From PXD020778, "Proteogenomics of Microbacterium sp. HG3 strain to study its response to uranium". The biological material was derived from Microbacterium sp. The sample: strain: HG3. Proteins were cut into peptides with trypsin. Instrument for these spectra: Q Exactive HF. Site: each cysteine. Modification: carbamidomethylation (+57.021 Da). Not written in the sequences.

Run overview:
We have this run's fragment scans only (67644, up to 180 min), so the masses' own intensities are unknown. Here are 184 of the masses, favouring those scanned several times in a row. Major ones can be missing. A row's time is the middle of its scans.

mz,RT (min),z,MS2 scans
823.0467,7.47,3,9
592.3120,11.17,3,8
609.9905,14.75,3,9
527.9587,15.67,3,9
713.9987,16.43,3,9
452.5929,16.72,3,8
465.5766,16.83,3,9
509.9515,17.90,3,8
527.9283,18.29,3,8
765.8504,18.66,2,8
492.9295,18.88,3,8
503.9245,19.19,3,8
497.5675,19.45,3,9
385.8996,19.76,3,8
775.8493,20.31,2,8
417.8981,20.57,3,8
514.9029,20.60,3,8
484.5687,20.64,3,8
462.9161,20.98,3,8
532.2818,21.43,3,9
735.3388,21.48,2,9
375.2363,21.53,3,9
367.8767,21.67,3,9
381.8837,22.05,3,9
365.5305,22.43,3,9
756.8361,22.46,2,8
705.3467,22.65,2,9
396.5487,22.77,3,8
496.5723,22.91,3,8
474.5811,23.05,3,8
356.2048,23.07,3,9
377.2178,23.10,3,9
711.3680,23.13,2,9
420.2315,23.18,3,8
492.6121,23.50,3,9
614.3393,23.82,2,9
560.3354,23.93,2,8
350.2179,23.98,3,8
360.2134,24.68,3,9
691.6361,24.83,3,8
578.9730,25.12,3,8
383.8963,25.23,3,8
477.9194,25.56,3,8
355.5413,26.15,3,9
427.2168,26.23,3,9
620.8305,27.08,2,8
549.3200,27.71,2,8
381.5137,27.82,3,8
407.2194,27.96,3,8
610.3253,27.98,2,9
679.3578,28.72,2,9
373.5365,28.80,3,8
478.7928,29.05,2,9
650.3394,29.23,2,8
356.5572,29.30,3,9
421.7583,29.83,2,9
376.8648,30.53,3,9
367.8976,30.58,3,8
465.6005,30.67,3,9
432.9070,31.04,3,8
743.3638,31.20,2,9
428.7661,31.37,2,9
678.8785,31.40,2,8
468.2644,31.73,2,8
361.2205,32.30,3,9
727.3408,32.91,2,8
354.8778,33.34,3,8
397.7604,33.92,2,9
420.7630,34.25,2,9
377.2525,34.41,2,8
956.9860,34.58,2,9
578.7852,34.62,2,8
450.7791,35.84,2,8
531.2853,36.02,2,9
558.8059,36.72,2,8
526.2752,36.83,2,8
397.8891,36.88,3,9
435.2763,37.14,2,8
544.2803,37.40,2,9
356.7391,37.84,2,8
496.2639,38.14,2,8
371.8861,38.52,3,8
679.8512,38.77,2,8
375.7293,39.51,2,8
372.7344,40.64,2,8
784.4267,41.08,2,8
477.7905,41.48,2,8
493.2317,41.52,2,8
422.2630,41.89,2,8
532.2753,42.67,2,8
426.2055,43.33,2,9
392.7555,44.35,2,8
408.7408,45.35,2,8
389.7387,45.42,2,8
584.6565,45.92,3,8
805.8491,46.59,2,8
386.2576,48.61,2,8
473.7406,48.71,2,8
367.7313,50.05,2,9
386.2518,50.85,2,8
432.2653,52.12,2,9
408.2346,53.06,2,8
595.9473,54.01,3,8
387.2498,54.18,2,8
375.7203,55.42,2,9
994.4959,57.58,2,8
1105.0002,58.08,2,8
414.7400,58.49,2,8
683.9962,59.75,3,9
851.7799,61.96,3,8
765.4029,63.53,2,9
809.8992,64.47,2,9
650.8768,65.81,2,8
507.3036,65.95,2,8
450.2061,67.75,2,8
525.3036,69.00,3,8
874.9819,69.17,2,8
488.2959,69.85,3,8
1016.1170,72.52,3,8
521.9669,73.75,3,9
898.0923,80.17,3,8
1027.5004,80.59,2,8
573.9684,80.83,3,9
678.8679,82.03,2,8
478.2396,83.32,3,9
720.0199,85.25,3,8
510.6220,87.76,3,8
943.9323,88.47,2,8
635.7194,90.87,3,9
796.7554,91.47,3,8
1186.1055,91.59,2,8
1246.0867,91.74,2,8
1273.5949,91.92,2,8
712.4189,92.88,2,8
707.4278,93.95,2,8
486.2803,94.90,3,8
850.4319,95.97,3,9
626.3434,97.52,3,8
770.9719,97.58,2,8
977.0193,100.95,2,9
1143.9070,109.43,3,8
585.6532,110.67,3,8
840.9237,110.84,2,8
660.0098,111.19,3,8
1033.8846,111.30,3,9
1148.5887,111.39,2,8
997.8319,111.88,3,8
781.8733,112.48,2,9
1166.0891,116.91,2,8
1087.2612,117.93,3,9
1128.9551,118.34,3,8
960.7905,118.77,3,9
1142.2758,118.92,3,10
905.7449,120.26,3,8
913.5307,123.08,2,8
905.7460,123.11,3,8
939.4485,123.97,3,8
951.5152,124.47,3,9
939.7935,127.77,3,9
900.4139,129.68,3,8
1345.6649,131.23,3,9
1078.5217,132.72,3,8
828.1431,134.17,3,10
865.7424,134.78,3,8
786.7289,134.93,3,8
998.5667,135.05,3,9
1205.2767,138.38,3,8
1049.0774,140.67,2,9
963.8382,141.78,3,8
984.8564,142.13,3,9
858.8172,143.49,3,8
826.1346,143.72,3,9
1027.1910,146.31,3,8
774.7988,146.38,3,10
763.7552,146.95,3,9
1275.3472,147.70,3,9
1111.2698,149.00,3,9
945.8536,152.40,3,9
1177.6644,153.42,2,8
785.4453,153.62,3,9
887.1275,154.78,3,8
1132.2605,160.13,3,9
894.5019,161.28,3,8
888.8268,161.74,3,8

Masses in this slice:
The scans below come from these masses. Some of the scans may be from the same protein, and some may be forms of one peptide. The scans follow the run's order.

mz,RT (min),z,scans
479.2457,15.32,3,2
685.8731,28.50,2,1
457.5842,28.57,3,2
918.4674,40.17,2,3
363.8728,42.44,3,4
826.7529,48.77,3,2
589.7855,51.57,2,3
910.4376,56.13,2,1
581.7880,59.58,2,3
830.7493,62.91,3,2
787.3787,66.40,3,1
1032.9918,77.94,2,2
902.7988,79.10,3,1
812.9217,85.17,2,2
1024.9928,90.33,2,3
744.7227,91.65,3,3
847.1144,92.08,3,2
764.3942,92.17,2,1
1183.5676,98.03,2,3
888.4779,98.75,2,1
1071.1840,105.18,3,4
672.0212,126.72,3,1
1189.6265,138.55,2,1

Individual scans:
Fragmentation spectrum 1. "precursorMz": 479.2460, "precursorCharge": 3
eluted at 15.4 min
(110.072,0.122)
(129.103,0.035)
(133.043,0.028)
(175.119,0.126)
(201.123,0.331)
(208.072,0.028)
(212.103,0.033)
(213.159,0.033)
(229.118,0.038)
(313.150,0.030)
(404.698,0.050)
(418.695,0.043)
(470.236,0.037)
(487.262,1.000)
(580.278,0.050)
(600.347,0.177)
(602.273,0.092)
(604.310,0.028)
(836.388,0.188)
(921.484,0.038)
First choice: DLCRGPHLPNTR
How sure: high
Not ruled out: none
Identified fragments:
487.262 y4
201.123 a2
836.388 b7
600.347 y5
175.119 y1
110.072 Imm-H
602.273 b5
418.695 b7(2+)
229.118 b2
470.236 y4-NH3
212.103 PN internal
313.150 PNT internal
133.043 Imm-C(cam)
604.310 y10(2+)

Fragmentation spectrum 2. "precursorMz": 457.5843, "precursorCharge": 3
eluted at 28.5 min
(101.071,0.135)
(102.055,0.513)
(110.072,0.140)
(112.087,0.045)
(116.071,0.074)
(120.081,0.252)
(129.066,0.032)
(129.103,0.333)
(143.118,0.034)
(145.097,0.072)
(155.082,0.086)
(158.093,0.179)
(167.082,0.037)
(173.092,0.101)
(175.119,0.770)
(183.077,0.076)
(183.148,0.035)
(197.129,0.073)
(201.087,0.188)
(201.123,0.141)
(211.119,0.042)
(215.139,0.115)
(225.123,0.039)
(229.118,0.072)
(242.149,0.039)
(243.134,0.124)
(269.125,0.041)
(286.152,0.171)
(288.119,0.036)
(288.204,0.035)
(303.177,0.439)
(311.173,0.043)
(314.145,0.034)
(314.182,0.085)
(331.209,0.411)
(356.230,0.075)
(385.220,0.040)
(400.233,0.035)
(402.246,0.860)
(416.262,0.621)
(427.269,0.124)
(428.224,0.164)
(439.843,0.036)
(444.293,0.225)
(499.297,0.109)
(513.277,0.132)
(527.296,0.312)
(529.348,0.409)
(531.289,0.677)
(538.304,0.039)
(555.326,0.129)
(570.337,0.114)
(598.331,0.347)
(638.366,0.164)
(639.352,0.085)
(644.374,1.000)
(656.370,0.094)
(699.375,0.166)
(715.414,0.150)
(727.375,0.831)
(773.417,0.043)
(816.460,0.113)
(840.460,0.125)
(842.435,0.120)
First choice: AREAVAELEAGVR
How sure: very high
Not ruled out: none
Identified fragments:
644.374 y6
402.246 y4
727.375 b7
175.119 y1
531.289 y5
102.055 Imm-E
331.209 y3
598.331 b6
527.296 b5
201.087 EA internal
158.093 y1-NH3
286.152 RE internal
699.375 a7
428.224 b4
101.071 AG-CO internal
513.277 y5-H2O
840.460 b8
243.134 EL internal
215.139 EL-CO internal
570.337 a6
499.297 a5
173.092 EA-CO internal
314.182 y3-NH3
183.077 EA-H2O internal
112.087 Imm-R-NH3
773.417 y7
211.119 b2-NH3
385.220 y4-NH3
225.123 EL-H2O internal
242.149 AVA internal
400.233 a4
129.066 AG internal
Looks chimeric with: KLNAQTADLLQR [z=3] - y2 303.177, b3 356.230, y3 416.262, b4 427.269, y4 529.348, b5 555.326, b6 656.370, y6 715.414, y7 816.460, b8 842.435

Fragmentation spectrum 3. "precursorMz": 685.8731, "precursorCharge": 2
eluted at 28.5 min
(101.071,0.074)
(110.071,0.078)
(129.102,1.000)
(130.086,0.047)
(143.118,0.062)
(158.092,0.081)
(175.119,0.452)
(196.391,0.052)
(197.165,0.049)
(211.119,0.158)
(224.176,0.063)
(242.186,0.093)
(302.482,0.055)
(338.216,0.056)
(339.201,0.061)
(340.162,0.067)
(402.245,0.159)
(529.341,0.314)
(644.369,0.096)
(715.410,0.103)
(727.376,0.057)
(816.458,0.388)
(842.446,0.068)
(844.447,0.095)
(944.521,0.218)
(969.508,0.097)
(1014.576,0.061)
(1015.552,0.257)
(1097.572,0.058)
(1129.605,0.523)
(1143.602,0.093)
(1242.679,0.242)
Same neutral mass as scan 2, in a different charge state and at about the same time. Shared peaks include scan 2's b7, y1, y4 and y6.
First choice: AREAVAELEAGVR
How sure: very high
Not ruled out: none
Identified fragments:
175.119 y1
402.245 y4
211.119 b2-NH3
969.508 b9
644.369 y6
844.447 y8
1143.602 y11
158.092 y1-NH3
340.162 b3-NH3
1014.576 y10
1097.572 b11
727.376 b7
Looks chimeric with: KLNAQTADLLQR [z=2] - b2 242.186, y6 715.410, y7 816.458, y8 944.521, y9 1015.552, y10 1129.605, y11 1242.679

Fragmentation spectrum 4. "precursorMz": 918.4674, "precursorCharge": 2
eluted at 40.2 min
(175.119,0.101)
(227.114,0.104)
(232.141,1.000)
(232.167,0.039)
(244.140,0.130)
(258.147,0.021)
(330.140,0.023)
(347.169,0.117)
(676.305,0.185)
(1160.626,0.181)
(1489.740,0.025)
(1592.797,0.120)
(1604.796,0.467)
First choice: EKSDGRTPTVVVGYDGR
How sure: high
Not ruled out: none
Identified fragments:
232.141 y2
1604.796 b15
347.169 y3
175.119 y1
330.140 y3-NH3
258.147 b2

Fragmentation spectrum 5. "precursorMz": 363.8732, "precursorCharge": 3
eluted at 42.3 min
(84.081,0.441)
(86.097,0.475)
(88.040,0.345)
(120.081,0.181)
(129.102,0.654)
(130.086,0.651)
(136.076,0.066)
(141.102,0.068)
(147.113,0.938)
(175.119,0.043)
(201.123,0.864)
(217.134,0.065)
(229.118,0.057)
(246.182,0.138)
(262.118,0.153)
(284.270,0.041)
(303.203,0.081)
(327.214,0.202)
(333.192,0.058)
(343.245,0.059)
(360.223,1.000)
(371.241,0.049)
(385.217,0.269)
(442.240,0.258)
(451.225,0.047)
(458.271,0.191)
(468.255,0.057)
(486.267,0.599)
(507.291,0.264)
First choice: DLRTPFGGVK
How sure: very high
Not ruled out: none
Identified fragments:
360.223 y4
147.113 y1
201.123 a2
129.102 y1-H2O
130.086 y1-NH3
486.267 b4
86.097 Imm-L/I
84.081 Imm-K-NH3
88.040 a1
385.217 b3
507.291 y5
458.271 a4
120.081 Imm-F
262.118 FGG internal
246.182 y2
303.203 y3
229.118 b2
468.255 b4-H2O
371.241 LRT internal

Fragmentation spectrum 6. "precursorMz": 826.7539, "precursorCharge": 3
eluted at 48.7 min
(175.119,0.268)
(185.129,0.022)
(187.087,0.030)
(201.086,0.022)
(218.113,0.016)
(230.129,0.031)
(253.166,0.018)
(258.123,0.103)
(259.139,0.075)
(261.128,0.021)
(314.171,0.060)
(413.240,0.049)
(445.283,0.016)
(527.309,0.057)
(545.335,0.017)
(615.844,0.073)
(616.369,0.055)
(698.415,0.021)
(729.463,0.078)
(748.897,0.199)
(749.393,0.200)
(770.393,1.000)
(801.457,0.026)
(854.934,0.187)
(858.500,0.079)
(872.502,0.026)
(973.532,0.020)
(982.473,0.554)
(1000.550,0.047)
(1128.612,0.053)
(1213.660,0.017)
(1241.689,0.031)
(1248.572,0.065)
First choice: AWLRQDPDHETRDELAGVITR
How sure: very high
Not ruled out: none
Identified fragments:
770.393 b6
982.473 b8
175.119 y1
749.393 y13(2+) M+1
748.897 y13(2+)
854.934 y15(2+)
258.123 b2
858.500 y8
729.463 y7
259.139 y2-NH3
615.844 y11(2+)
1248.572 b10
314.171 ELA internal
527.309 b4
230.129 a2
185.129 LA internal
973.532 y9
545.335 y5
1213.660 y11-NH3

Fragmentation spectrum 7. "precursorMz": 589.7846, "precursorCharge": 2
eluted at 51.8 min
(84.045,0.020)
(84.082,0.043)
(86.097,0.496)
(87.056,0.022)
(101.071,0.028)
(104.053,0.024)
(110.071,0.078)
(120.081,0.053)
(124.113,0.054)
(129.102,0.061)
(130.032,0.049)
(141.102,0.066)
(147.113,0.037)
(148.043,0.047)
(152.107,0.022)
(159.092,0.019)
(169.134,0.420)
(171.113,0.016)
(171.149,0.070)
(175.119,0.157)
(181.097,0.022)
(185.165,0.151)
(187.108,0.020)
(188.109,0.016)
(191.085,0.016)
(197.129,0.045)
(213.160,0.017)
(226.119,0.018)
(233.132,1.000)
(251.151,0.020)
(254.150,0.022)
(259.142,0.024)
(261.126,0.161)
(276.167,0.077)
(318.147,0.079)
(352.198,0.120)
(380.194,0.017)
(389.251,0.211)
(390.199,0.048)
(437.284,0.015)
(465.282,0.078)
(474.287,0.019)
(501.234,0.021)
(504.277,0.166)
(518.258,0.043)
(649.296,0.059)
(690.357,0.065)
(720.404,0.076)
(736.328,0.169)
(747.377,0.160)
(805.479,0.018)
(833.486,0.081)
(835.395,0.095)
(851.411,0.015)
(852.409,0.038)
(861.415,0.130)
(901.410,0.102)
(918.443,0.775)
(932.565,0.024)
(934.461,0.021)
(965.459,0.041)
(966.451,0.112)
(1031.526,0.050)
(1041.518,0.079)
First choice: M[Oxidation]IGNGWDLTR
How sure: very high
Not ruled out: none
Identified fragments:
233.132 a2
918.443 y8
86.097 Imm-L/I
389.251 y3
504.277 y4
261.126 b2
747.377 y6
175.119 y1
861.415 y7
901.410 y8-NH3
318.147 b3
276.167 y2
690.357 y5
1031.526 y9
197.129 b2-CH4SO
104.053 Imm-M
259.142 y2-NH3
87.056 Imm-N
254.150 b3-CH4SO
159.092 Imm-W
171.113 IG internal
Looks chimeric with: ITHLPTGLVVSMQNEK [z=3] - y1 147.113, b3 352.198, y3 390.199, b4 465.282, y4 518.258, y5 649.296, b7 720.404, y6 736.328, b8 833.486, y7 835.395, y8 934.461

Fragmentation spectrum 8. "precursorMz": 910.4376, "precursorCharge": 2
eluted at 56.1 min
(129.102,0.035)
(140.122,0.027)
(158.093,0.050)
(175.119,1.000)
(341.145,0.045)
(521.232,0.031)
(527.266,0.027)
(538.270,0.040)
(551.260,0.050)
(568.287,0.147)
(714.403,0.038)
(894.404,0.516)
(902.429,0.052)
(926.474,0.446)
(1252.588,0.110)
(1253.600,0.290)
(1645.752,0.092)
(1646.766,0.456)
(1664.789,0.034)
First choice: PENARPNDGFALFTDR
How sure: high
Not ruled out: none
Identified fragments:
175.119 y1
894.404 b8
926.474 y8
568.287 b5
1252.588 y11
1645.752 b15
551.260 b5-NH3
158.093 y1-NH3
341.145 b3
538.270 y4
521.232 y4-NH3

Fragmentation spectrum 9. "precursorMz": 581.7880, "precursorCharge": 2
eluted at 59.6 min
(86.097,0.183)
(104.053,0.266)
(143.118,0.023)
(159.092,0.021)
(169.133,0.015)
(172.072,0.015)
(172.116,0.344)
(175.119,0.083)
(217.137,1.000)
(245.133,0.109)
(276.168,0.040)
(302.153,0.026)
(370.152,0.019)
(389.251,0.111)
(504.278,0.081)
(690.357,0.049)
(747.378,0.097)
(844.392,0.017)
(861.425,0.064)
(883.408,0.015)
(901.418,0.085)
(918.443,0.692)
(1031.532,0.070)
Against scan 7, the neutral mass is about 15.99 Da lighter. Shared peaks include scan 7's y2, y3, y4, y5, y6, y7, y8 and y9. Moved by the same mass: that scan's b2 to 245.133, b3 to 302.153.
First choice: MIGNGWDLTR
How sure: very high
Not ruled out: none
Identified fragments:
217.137 a2
918.443 y8
104.053 Imm-M
86.097 Imm-L/I
389.251 y3
245.133 b2
747.378 y6
901.418 y8-NH3
175.119 y1
504.278 y4
1031.532 y9
861.425 y7
690.357 y5
276.168 y2
302.153 b3
159.092 Imm-W
844.392 y7-NH3
172.072 GN internal

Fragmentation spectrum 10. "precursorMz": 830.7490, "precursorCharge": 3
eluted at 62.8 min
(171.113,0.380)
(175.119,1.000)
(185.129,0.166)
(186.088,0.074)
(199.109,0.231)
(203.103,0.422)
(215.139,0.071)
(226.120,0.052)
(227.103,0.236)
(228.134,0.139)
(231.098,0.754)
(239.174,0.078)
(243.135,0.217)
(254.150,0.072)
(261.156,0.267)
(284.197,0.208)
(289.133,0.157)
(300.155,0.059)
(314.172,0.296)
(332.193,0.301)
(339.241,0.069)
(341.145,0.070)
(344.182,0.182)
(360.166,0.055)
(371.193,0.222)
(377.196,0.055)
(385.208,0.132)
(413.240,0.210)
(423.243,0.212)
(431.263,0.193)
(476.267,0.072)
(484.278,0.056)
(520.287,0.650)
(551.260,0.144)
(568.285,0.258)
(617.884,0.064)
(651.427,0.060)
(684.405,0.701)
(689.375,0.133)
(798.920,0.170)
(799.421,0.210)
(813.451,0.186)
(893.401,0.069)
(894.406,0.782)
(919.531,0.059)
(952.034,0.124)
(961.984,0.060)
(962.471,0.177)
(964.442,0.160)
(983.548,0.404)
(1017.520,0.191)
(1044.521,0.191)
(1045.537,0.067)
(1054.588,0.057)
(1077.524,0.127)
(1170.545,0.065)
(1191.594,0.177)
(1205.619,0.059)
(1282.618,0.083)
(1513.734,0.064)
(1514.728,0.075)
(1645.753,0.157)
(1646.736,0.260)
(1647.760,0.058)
Relative to scan 8, this peptide measures about 670.36 Da heavier. Recurring here: scan 8's b3, b5, b8, b15 and y1.
First choice: PENARPNDGFALFTDRNVVAMR
How sure: high
Not ruled out: none
Identified fragments:
175.119 y1
894.406 b8
568.285 b5
227.103 b2
199.109 a2
423.243 y7(2+)
799.421 y14(2+) M+1
1044.521 y9-NH3
1191.594 y10-NH3
798.920 y14(2+)
289.133 y2-NH3
1645.753 b15
551.260 b5-NH3
689.375 y6
1282.618 b12
476.267 y4
341.145 b3
961.984 y17(2+)
377.196 y3
360.166 y3-NH3

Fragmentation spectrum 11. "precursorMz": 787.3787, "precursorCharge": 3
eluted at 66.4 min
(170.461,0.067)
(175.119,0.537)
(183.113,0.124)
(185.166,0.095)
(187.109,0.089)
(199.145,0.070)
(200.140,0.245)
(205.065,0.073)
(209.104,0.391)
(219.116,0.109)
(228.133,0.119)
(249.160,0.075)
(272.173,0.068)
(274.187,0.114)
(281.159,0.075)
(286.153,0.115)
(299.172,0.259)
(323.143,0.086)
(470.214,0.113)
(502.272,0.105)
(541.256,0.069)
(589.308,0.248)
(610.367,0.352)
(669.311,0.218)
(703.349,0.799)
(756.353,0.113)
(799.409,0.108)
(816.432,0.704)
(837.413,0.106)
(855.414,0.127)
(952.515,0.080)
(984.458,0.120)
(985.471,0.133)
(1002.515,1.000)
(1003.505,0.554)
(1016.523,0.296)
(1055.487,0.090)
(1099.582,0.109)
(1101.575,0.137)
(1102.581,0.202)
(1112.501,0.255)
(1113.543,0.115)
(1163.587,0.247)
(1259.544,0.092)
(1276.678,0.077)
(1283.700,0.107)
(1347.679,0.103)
First choice: AHNFAQSVEAGM[Oxidation]VWLNSNNVR
How sure: very high
Not ruled out: none
Identified fragments:
1002.515 y8
703.349 y6
816.432 y7
175.119 y1
209.104 b2
1112.501 b11
589.308 y5
669.311 b6
1101.575 y9
985.471 y8-NH3
855.414 b8
984.458 b9
286.153 y5-H2O(2+)
274.187 y2
470.214 b4
756.353 b7
799.409 y7-NH3
837.413 b8-H2O
502.272 y4
1259.544 b12
1055.487 b10
187.109 SV internal
323.143 b3
205.065 GM[Oxidation] internal
541.256 b5
Looks chimeric with: QVALFSATM[Oxidation]PPQIR [z=2] - b2 228.133, b3 299.172, y5 610.367, y9 1016.523, y10 1163.587, y11 1276.678

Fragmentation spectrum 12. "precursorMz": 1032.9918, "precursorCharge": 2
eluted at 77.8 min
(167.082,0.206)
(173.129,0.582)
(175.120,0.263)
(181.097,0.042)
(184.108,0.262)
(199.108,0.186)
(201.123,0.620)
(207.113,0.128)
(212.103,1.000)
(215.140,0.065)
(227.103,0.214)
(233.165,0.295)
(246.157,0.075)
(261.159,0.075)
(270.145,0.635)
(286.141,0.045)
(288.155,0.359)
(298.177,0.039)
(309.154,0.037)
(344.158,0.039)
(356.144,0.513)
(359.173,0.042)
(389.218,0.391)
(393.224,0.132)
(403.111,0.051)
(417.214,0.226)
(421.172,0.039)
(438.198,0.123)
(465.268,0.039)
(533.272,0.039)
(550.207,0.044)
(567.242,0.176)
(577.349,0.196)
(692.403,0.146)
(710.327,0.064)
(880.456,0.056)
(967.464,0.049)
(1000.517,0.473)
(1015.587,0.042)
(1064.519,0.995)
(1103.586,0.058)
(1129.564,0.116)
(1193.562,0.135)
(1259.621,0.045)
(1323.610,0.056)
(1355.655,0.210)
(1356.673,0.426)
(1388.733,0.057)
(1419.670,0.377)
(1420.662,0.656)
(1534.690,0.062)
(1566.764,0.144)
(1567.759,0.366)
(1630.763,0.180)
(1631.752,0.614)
First choice: TVSFPNPEEPGAM[Oxidation]DLAFAR
How sure: very high
Not ruled out: none
Identified fragments:
1064.519 y10
270.145 b3-H2O
201.123 b2
173.129 a2
356.144 PEE internal
1000.517 y10-CH4SO
1419.670 y13
288.155 b3
175.120 y1
417.214 b4-H2O
1355.655 y13-CH4SO
577.349 y5
1630.763 y15
567.242 PNPEE internal
1566.764 y15-CH4SO
1193.562 y11
393.224 y3
438.198 PNPE internal
1129.564 y11-CH4SO
246.157 y2
710.327 y13(2+)
967.464 y9
359.173 FPN internal
309.154 PNP internal

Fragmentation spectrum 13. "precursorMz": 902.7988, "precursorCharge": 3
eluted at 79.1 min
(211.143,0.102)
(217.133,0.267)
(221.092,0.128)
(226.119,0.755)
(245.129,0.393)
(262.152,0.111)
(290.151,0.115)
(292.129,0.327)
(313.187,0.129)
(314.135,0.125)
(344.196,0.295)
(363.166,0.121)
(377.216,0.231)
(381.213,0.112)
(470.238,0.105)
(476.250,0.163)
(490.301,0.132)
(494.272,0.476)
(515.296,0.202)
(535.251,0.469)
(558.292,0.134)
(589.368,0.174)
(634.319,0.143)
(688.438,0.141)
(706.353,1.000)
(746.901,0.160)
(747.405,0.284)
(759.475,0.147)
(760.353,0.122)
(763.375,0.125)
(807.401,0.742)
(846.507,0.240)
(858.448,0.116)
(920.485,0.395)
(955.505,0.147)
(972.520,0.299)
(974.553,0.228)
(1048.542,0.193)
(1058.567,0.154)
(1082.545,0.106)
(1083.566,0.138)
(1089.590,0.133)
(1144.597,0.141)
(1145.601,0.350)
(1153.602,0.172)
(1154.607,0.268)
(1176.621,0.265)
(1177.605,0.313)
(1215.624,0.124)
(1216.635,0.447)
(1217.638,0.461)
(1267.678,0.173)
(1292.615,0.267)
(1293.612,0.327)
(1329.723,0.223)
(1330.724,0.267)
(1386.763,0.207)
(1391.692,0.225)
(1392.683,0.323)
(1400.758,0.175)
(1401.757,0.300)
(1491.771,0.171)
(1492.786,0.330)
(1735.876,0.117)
First choice: IVKDAGYPQPFVVDEQLTPDATFR
How sure: high
Not ruled out: none
Identified fragments:
706.353 y6
807.401 y7
494.272 y4
1217.638 b11 M+1
1216.635 b11
920.485 y8
1293.612 y11 M+1
292.129 AGY internal
972.520 b9
344.196 PFV internal
747.405 b7
1292.615 y11
1391.692 y12
1048.542 y9
558.292 PFVVD internal
314.135 TPD internal
470.238 PQPF internal

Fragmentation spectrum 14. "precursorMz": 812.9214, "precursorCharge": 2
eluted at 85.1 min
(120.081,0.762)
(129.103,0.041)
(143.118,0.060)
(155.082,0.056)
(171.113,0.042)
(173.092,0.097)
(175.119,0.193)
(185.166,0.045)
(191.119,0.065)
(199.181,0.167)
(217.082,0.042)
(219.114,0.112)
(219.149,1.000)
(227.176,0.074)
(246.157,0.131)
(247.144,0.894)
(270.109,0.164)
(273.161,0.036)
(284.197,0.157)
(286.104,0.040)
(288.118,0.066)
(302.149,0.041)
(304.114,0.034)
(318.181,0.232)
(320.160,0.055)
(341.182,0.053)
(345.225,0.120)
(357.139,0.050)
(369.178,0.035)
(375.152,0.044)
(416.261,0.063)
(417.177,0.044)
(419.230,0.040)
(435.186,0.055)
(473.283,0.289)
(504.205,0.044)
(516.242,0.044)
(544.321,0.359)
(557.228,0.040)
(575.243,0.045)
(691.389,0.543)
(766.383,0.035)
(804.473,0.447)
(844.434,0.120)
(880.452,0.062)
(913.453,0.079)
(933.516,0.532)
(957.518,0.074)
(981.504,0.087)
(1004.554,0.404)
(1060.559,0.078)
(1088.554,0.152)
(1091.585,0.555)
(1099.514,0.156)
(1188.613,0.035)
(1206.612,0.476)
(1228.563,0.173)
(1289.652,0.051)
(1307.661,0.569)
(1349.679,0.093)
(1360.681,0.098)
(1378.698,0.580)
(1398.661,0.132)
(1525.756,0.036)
First choice: VFATDSAELFAGAGLR
How sure: very high
Not ruled out: none
Identified fragments:
219.149 a2
247.144 b2
120.081 Imm-F
1378.698 y14
1307.661 y13
1091.585 y11
691.389 y7
933.516 y9
1206.612 y12
804.473 y8
1004.554 y10
544.321 y6
473.283 y5
318.181 b3
175.119 y1
270.109 ATD-H2O internal
345.225 y3
219.114 FA internal
1360.681 y14-H2O
173.092 AT internal
288.118 ATD internal
191.119 FA-CO internal
416.261 y4
143.118 GL-CO internal
155.082 AT-H2O internal
435.186 FATD internal
320.160 FAT internal
1289.652 y13-H2O
375.152 ATDS internal
516.242 b5-H2O
217.082 TD internal
171.113 GL internal
302.149 FAT-H2O internal
286.104 TDS-H2O internal
419.230 b4
1525.756 y15
1188.613 y12-H2O
304.114 TDS internal
Looks chimeric with: RVQFTPDLMPGDVTGSLVYDAR [z=3] - y2 246.157, b7 844.434, y8 880.452, b8 957.518, y9 981.504, b9 1088.554, y13 1349.679

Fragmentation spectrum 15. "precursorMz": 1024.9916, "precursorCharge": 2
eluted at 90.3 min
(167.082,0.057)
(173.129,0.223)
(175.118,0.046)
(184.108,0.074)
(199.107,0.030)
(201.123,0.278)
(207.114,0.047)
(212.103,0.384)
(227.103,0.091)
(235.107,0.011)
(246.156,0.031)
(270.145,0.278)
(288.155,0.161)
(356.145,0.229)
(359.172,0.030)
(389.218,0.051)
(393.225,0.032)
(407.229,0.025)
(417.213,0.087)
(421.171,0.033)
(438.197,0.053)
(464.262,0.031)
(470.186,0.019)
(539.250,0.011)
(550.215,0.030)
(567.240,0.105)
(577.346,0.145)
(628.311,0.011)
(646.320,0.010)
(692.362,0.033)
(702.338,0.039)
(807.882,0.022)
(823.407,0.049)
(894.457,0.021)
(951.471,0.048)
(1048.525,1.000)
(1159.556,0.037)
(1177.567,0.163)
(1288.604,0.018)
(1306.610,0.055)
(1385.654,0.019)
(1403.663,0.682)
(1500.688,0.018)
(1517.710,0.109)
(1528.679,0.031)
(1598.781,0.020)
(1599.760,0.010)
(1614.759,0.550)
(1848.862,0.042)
Relative to scan 12, this peptide measures about 16.00 Da lighter. The peaks in common include scan 12's b2, b3, y1, y2, y3 and y5. Moved by the same mass, divided by the ion's charge: that scan's y9 to 951.471, y10 to 1048.525, y11 to 1177.567, y13 to 1403.663, y13(2+) to 702.338.
First choice: TVSFPNPEEPGAMDLAFAR
How sure: very high
Not ruled out: none
Identified fragments:
1048.525 y10
1403.663 y13
1614.759 y15
212.103 PN internal
201.123 b2
270.145 b3-H2O
356.145 PEE internal
173.129 a2
1177.567 y11
288.155 b3
577.346 y5
1517.710 y14
567.240 PNPEE internal
227.103 PE internal
417.213 b4-H2O
184.108 PN-CO internal
1306.610 y12
438.197 PNPE internal
823.407 y7
951.471 y9
207.114 SF-CO internal
175.118 y1
1848.862 y17
702.338 y13(2+)
1159.556 y11-H2O
393.225 y3
464.262 y4
246.156 y2
359.172 FPN internal
199.107 PE-CO internal
807.882 y15(2+)
894.457 y8
470.186 NPEE internal
1385.654 y13-H2O
1500.688 y14-NH3
1288.604 y12-H2O
628.311 b6-H2O
235.107 SF internal
646.320 b6

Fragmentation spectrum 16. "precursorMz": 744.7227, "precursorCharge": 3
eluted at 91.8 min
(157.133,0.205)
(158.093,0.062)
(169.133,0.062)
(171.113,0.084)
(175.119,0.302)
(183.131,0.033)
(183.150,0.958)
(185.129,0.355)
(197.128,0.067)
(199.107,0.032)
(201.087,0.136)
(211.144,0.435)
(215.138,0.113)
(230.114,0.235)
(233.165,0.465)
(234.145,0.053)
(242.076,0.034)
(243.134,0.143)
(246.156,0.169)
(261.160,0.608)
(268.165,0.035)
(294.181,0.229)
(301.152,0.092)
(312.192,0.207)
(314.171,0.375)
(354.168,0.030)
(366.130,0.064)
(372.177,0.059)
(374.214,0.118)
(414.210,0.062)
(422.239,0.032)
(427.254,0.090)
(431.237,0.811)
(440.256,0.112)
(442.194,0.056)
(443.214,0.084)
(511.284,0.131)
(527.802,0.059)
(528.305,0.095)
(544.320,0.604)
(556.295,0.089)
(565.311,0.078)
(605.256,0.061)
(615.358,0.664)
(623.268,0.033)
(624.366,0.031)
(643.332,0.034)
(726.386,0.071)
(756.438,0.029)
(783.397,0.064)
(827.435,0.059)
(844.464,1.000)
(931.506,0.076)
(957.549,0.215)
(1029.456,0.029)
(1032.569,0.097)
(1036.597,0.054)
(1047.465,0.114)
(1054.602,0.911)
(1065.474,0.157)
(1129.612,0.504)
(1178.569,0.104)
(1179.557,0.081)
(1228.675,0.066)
First choice: LAELESYDSGLPITQALGQAR
How sure: very high
Not ruled out: none
Identified fragments:
844.464 y8
183.150 LP-CO internal
1054.602 y10
431.237 y4
615.358 y6
544.320 y5
211.144 LP internal
314.171 b3
185.129 b2
175.119 y1
230.114 TQ internal
294.181 PIT-H2O internal
957.549 y9
312.192 PIT internal
157.133 a2
246.156 y2
1065.474 b10
243.134 EL internal
201.087 AE internal
511.284 PITQA internal
374.214 y3
1047.465 b10-H2O
215.138 IT internal
1178.569 b11
528.305 a5
301.152 TQA internal
427.254 b4
556.295 b5
171.113 GL internal
443.214 AELE internal
726.386 y7-NH3
197.128 IT-H2O internal
366.130 SYD internal
414.210 y4-NH3
158.093 y1-NH3
372.177 ELE internal
527.802 y10(2+)
827.435 y8-NH3
1036.597 y10-H2O
268.165 GLP internal
643.332 b6
354.168 ELE-H2O internal

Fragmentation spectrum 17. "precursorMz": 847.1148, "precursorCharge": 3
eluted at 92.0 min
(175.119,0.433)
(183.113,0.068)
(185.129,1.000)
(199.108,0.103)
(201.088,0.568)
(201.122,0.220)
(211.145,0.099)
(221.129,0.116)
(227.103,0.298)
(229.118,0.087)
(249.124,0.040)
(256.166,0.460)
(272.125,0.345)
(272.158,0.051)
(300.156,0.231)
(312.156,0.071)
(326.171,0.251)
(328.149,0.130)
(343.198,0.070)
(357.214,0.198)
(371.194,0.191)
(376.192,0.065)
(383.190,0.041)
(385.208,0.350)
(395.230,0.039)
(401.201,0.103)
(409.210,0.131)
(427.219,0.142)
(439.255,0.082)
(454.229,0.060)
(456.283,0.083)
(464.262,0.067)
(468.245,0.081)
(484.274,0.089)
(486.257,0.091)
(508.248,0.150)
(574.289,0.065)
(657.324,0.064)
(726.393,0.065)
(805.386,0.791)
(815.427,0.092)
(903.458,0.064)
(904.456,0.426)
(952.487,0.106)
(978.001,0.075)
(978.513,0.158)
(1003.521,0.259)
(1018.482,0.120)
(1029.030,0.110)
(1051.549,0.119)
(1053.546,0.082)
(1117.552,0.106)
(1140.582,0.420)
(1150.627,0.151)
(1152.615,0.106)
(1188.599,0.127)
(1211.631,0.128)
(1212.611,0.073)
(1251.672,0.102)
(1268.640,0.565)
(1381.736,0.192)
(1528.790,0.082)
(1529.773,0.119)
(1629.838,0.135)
First choice: LAAEVTPEVTFLGAHVVPAEFADR
How sure: very high
Not ruled out: none
Identified fragments:
185.129 b2
805.386 y7
201.088 AE internal
1268.640 y12
256.166 b3
175.119 y1
904.456 y8
1140.582 y10
385.208 b4
272.125 AAE internal
227.103 PE internal
1003.521 y9
326.171 PEV internal
300.156 AEV internal
201.122 VT internal
357.214 a4
1381.736 y13
371.194 AAEV internal
508.248 y4
427.219 EVTP internal
1629.838 y15
328.149 TPE internal
1211.631 y11
221.129 TF-CO internal
401.201 AEVT internal
199.108 TP internal
815.427 y15(2+)
484.274 b5
229.118 EV internal
456.283 a5
1528.790 y14
978.001 y18(2+)
183.113 VT-H2O internal
574.289 PEVTF internal
249.124 TF internal

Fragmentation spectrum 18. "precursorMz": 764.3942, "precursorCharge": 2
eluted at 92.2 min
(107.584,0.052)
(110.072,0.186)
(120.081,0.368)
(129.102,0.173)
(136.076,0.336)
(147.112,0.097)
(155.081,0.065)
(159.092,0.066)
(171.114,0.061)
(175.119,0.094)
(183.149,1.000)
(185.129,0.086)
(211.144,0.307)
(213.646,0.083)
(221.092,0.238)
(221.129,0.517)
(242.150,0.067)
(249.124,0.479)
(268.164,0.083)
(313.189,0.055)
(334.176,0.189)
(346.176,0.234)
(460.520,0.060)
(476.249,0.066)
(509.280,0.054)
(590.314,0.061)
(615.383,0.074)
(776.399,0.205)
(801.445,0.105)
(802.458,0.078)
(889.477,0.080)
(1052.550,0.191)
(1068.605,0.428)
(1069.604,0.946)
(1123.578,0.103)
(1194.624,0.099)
First choice: YGLAAYIWTNDLK
How sure: very high
Not ruled out: none
Identified fragments:
136.076 Imm-Y
221.092 b2
776.399 y6
1052.550 y8
334.176 b3
129.102 y1-H2O
1123.578 y9
1194.624 y10
147.112 y1
889.477 y7
242.150 GLA internal
476.249 b5
159.092 Imm-W
590.314 y5
313.189 GLAA internal
Looks chimeric with: TFPIPGIADNAIGLK [z=2] - b2 249.124, b3 346.176, y6 615.383, y8 801.445, y11 1068.605

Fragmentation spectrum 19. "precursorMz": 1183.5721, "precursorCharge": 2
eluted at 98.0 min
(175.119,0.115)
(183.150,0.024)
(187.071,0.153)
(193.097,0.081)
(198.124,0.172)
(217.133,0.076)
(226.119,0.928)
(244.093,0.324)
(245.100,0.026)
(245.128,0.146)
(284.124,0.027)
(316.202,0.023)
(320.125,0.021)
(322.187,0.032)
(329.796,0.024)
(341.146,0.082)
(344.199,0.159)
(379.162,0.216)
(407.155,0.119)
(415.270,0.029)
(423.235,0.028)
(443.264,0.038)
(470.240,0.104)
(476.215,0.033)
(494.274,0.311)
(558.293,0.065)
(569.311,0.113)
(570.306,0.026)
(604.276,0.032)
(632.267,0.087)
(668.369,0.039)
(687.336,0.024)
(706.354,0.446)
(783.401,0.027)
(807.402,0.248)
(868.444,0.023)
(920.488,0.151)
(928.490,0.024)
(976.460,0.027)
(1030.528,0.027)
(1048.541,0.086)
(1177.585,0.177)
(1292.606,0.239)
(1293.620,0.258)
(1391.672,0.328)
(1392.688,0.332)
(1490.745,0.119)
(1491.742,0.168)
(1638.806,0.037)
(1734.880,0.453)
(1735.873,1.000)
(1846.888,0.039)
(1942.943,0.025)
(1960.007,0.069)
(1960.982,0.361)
Compared with scan 13, this peptide measures about 340.24 Da lighter. The peaks in common include scan 13's y4, y6, y7, y8, y9, y11 and y12. Shifted by that mass: scan 13's b7 to 407.155 (b4 here), b9 to 632.267 (b6 here).
First choice: DAGYPQPFVVDEQLTPDATFR
How sure: very high
Not ruled out: none
Identified fragments:
226.119 PQ internal
1734.880 y15
706.354 y6
1391.672 y12
244.093 b3
494.274 y4
1293.620 y11 M+1
807.402 y7
1292.606 y11
379.162 a4
1177.585 y10
198.124 PQ-CO internal
1491.742 y13 M+1
344.199 PFV internal
187.071 b2
920.488 y8
245.128 PF internal
1490.745 y13
407.155 b4
175.119 y1
569.311 PQPFV internal
470.240 PQPF internal
632.267 b6
1048.541 y9
217.133 PF-CO internal
1960.007 y17
558.293 PFVVD internal
443.264 PFVV internal
322.187 y2
604.276 a6
423.235 y3
1030.528 y9-H2O
284.124 PDA internal
1942.943 y17-NH3
687.336 y12-H2O(2+)

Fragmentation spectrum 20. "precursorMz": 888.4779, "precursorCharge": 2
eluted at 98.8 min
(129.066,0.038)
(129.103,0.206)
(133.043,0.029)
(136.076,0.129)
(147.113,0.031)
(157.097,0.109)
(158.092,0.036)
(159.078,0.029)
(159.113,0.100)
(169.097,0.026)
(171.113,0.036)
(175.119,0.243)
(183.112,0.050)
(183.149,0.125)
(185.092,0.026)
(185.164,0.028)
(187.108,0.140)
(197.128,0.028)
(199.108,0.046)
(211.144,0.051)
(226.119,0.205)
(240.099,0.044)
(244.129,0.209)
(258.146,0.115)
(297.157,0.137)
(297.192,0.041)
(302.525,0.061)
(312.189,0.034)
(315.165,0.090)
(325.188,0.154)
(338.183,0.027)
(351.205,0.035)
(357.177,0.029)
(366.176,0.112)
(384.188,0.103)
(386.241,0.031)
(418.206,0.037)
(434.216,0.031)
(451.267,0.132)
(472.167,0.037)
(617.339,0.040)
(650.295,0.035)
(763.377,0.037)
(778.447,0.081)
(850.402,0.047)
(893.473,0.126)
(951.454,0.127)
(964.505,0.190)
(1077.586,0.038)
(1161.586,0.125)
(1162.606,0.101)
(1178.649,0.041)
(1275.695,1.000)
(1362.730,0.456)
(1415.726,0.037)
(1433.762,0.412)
First choice: GVSVASPTIADVIDIYR
How sure: very high
Not ruled out: none
Identified fragments:
1275.695 y11
1362.730 y12
1433.762 y13
175.119 y1
244.129 b3
129.103 a2
226.119 b3-H2O
964.505 y8
325.188 b4-H2O
187.108 VS internal
451.267 y3
136.076 Imm-Y
893.473 y7
258.146 SVA internal
157.097 b2
159.113 VS-CO internal
778.447 y6
199.108 PT internal
1178.649 y10
1077.586 y9
171.113 VA internal
158.092 y1-NH3
312.189 PTI internal
159.078 AS internal
357.177 ASPT internal
338.183 y2
169.097 VS-H2O internal
185.092 SP internal

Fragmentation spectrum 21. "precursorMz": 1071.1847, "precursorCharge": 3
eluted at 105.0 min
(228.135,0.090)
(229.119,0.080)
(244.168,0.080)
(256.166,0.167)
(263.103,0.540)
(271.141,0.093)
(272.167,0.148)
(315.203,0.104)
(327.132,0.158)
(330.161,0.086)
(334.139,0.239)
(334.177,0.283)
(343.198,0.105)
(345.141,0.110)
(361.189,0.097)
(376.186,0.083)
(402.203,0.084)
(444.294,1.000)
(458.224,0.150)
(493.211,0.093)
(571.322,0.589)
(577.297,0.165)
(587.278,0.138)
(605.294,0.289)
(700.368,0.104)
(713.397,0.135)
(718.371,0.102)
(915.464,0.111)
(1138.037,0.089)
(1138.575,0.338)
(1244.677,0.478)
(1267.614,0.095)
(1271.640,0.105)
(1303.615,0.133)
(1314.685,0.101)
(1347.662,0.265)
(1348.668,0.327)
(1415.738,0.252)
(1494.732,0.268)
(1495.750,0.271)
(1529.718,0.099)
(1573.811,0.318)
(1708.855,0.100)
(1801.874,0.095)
First choice: FDATGILFAGDDVTDEDAM[Oxidation]RVLEPGDLGVR isolated at M+1
How sure: low
Not ruled out: none
Identified fragments:
444.294 y4
263.103 b2
605.294 b6
334.139 b3
577.297 a6
587.278 b6-H2O
713.397 y7
1303.615 y24(2+)
345.141 DATG internal
343.198 ATGI internal
700.368 b7-H2O
718.371 b7
1138.037 y21(2+)

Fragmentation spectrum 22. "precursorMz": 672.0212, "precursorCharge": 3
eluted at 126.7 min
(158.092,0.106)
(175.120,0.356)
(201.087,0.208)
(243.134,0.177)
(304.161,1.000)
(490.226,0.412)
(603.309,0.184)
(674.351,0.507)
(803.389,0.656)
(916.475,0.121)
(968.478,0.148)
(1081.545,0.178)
First choice: VDTPQQIAELLEALADER isolated at M+3
How sure: high
Not ruled out: none
Identified fragments:
304.161 y2
803.389 y7
674.351 y6
490.226 y4
175.120 y1
201.087 AE internal
603.309 y5
243.134 EL internal
916.475 y8
158.092 y1-NH3

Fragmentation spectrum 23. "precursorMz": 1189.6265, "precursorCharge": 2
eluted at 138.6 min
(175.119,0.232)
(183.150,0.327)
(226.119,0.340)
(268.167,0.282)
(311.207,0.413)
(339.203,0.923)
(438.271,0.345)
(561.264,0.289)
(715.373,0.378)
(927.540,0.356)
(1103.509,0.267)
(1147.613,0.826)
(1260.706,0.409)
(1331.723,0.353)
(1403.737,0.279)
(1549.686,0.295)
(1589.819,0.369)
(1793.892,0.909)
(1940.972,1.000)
First choice: APGIVFGFEEALGYLVNPETVR
How sure: very high
Not ruled out: none
Identified fragments:
1940.972 y17
339.203 b4
1793.892 y16
1147.613 y10
311.207 a4
1260.706 y11
715.373 y6
1589.819 y14
1331.723 y12
438.271 b5
226.119 b3
268.167 PGI internal
175.119 y1

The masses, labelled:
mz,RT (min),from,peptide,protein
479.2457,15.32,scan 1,DLCRGPHLPNTR,thrS
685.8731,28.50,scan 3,AREAVAELEAGVR,Phospho-sugar mutase (A0ACD4B9X1)
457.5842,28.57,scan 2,AREAVAELEAGVR,Phospho-sugar mutase (A0ACD4B9X1)
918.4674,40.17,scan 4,EKSDGRTPTVVVGYDGR,Phospho-sugar mutase (A0ACD4B9X1)
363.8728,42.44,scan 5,DLRTPFGGVK,hpaE
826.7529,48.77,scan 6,AWLRQDPDHETRDELAGVITR,Phospho-sugar mutase (A0ACD4B9X1)
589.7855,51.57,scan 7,M[Oxidation]IGNGWDLTR,thrS
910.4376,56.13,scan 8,PENARPNDGFALFTDR,thrS
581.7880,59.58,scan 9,MIGNGWDLTR,thrS
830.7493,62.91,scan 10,PENARPNDGFALFTDRNVVAMR,thrS
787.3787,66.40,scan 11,AHNFAQSVEAGM[Oxidation]VWLNSNNVR,hpaE
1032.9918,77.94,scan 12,TVSFPNPEEPGAM[Oxidation]DLAFAR,Phospho-sugar mutase (A0ACD4B9X1)
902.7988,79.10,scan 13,IVKDAGYPQPFVVDEQLTPDATFR,Phospho-sugar mutase (A0ACD4B9X1)
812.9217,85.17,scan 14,VFATDSAELFAGAGLR,Phospho-sugar mutase (A0ACD4B9X1)
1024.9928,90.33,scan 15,TVSFPNPEEPGAMDLAFAR,Phospho-sugar mutase (A0ACD4B9X1)
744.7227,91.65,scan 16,LAELESYDSGLPITQALGQAR,hpaE
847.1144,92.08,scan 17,LAAEVTPEVTFLGAHVVPAEFADR,-
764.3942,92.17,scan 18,YGLAAYIWTNDLK,hpaE
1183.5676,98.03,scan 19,DAGYPQPFVVDEQLTPDATFR,Phospho-sugar mutase (A0ACD4B9X1)
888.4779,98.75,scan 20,GVSVASPTIADVIDIYR,GntR family transcriptional regulator (A0AAJ5VC51)
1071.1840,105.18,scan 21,FDATGILFAGDDVTDEDAM[Oxidation]RVLEPGDLGVR isolated at M+1 (uncertain),"otsB, if the peptide is right"
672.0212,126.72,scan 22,VDTPQQIAELLEALADER isolated at M+3,otsB
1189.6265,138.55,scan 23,APGIVFGFEEALGYLVNPETVR,Phospho-sugar mutase (A0ACD4B9X1)

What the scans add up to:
- Scans 1, 7, 8, 9 and 10: 4 peptides of Threonine--tRNA ligase (thrS, A0AAD3X8C7, Microbacterium maritypicum). These scans cover residues 2-23 and 179-200 of its 662 residues.
- Scans 2, 3, 4, 6, 12, 13, 14, 15, 19 and 23: 8 peptides of Phospho-sugar mutase (NMQ05_06335, A0ACD4B9X1, Microbacterium maritypicum). These scans cover residues 11-31, 87-103, 108-123, 252-294, 388-409 and 537-549 of its 556 residues.
- Scans 5, 11, 16 and 18: 4 peptides of 5-carboxymethyl-2-hydroxymuconate semialdehyde dehydrogenase (hpaE, A0AAJ6ASF2, Microbacterium maritypicum). These scans cover residues 95-115, 417-429 and 431-461 of its 499 residues.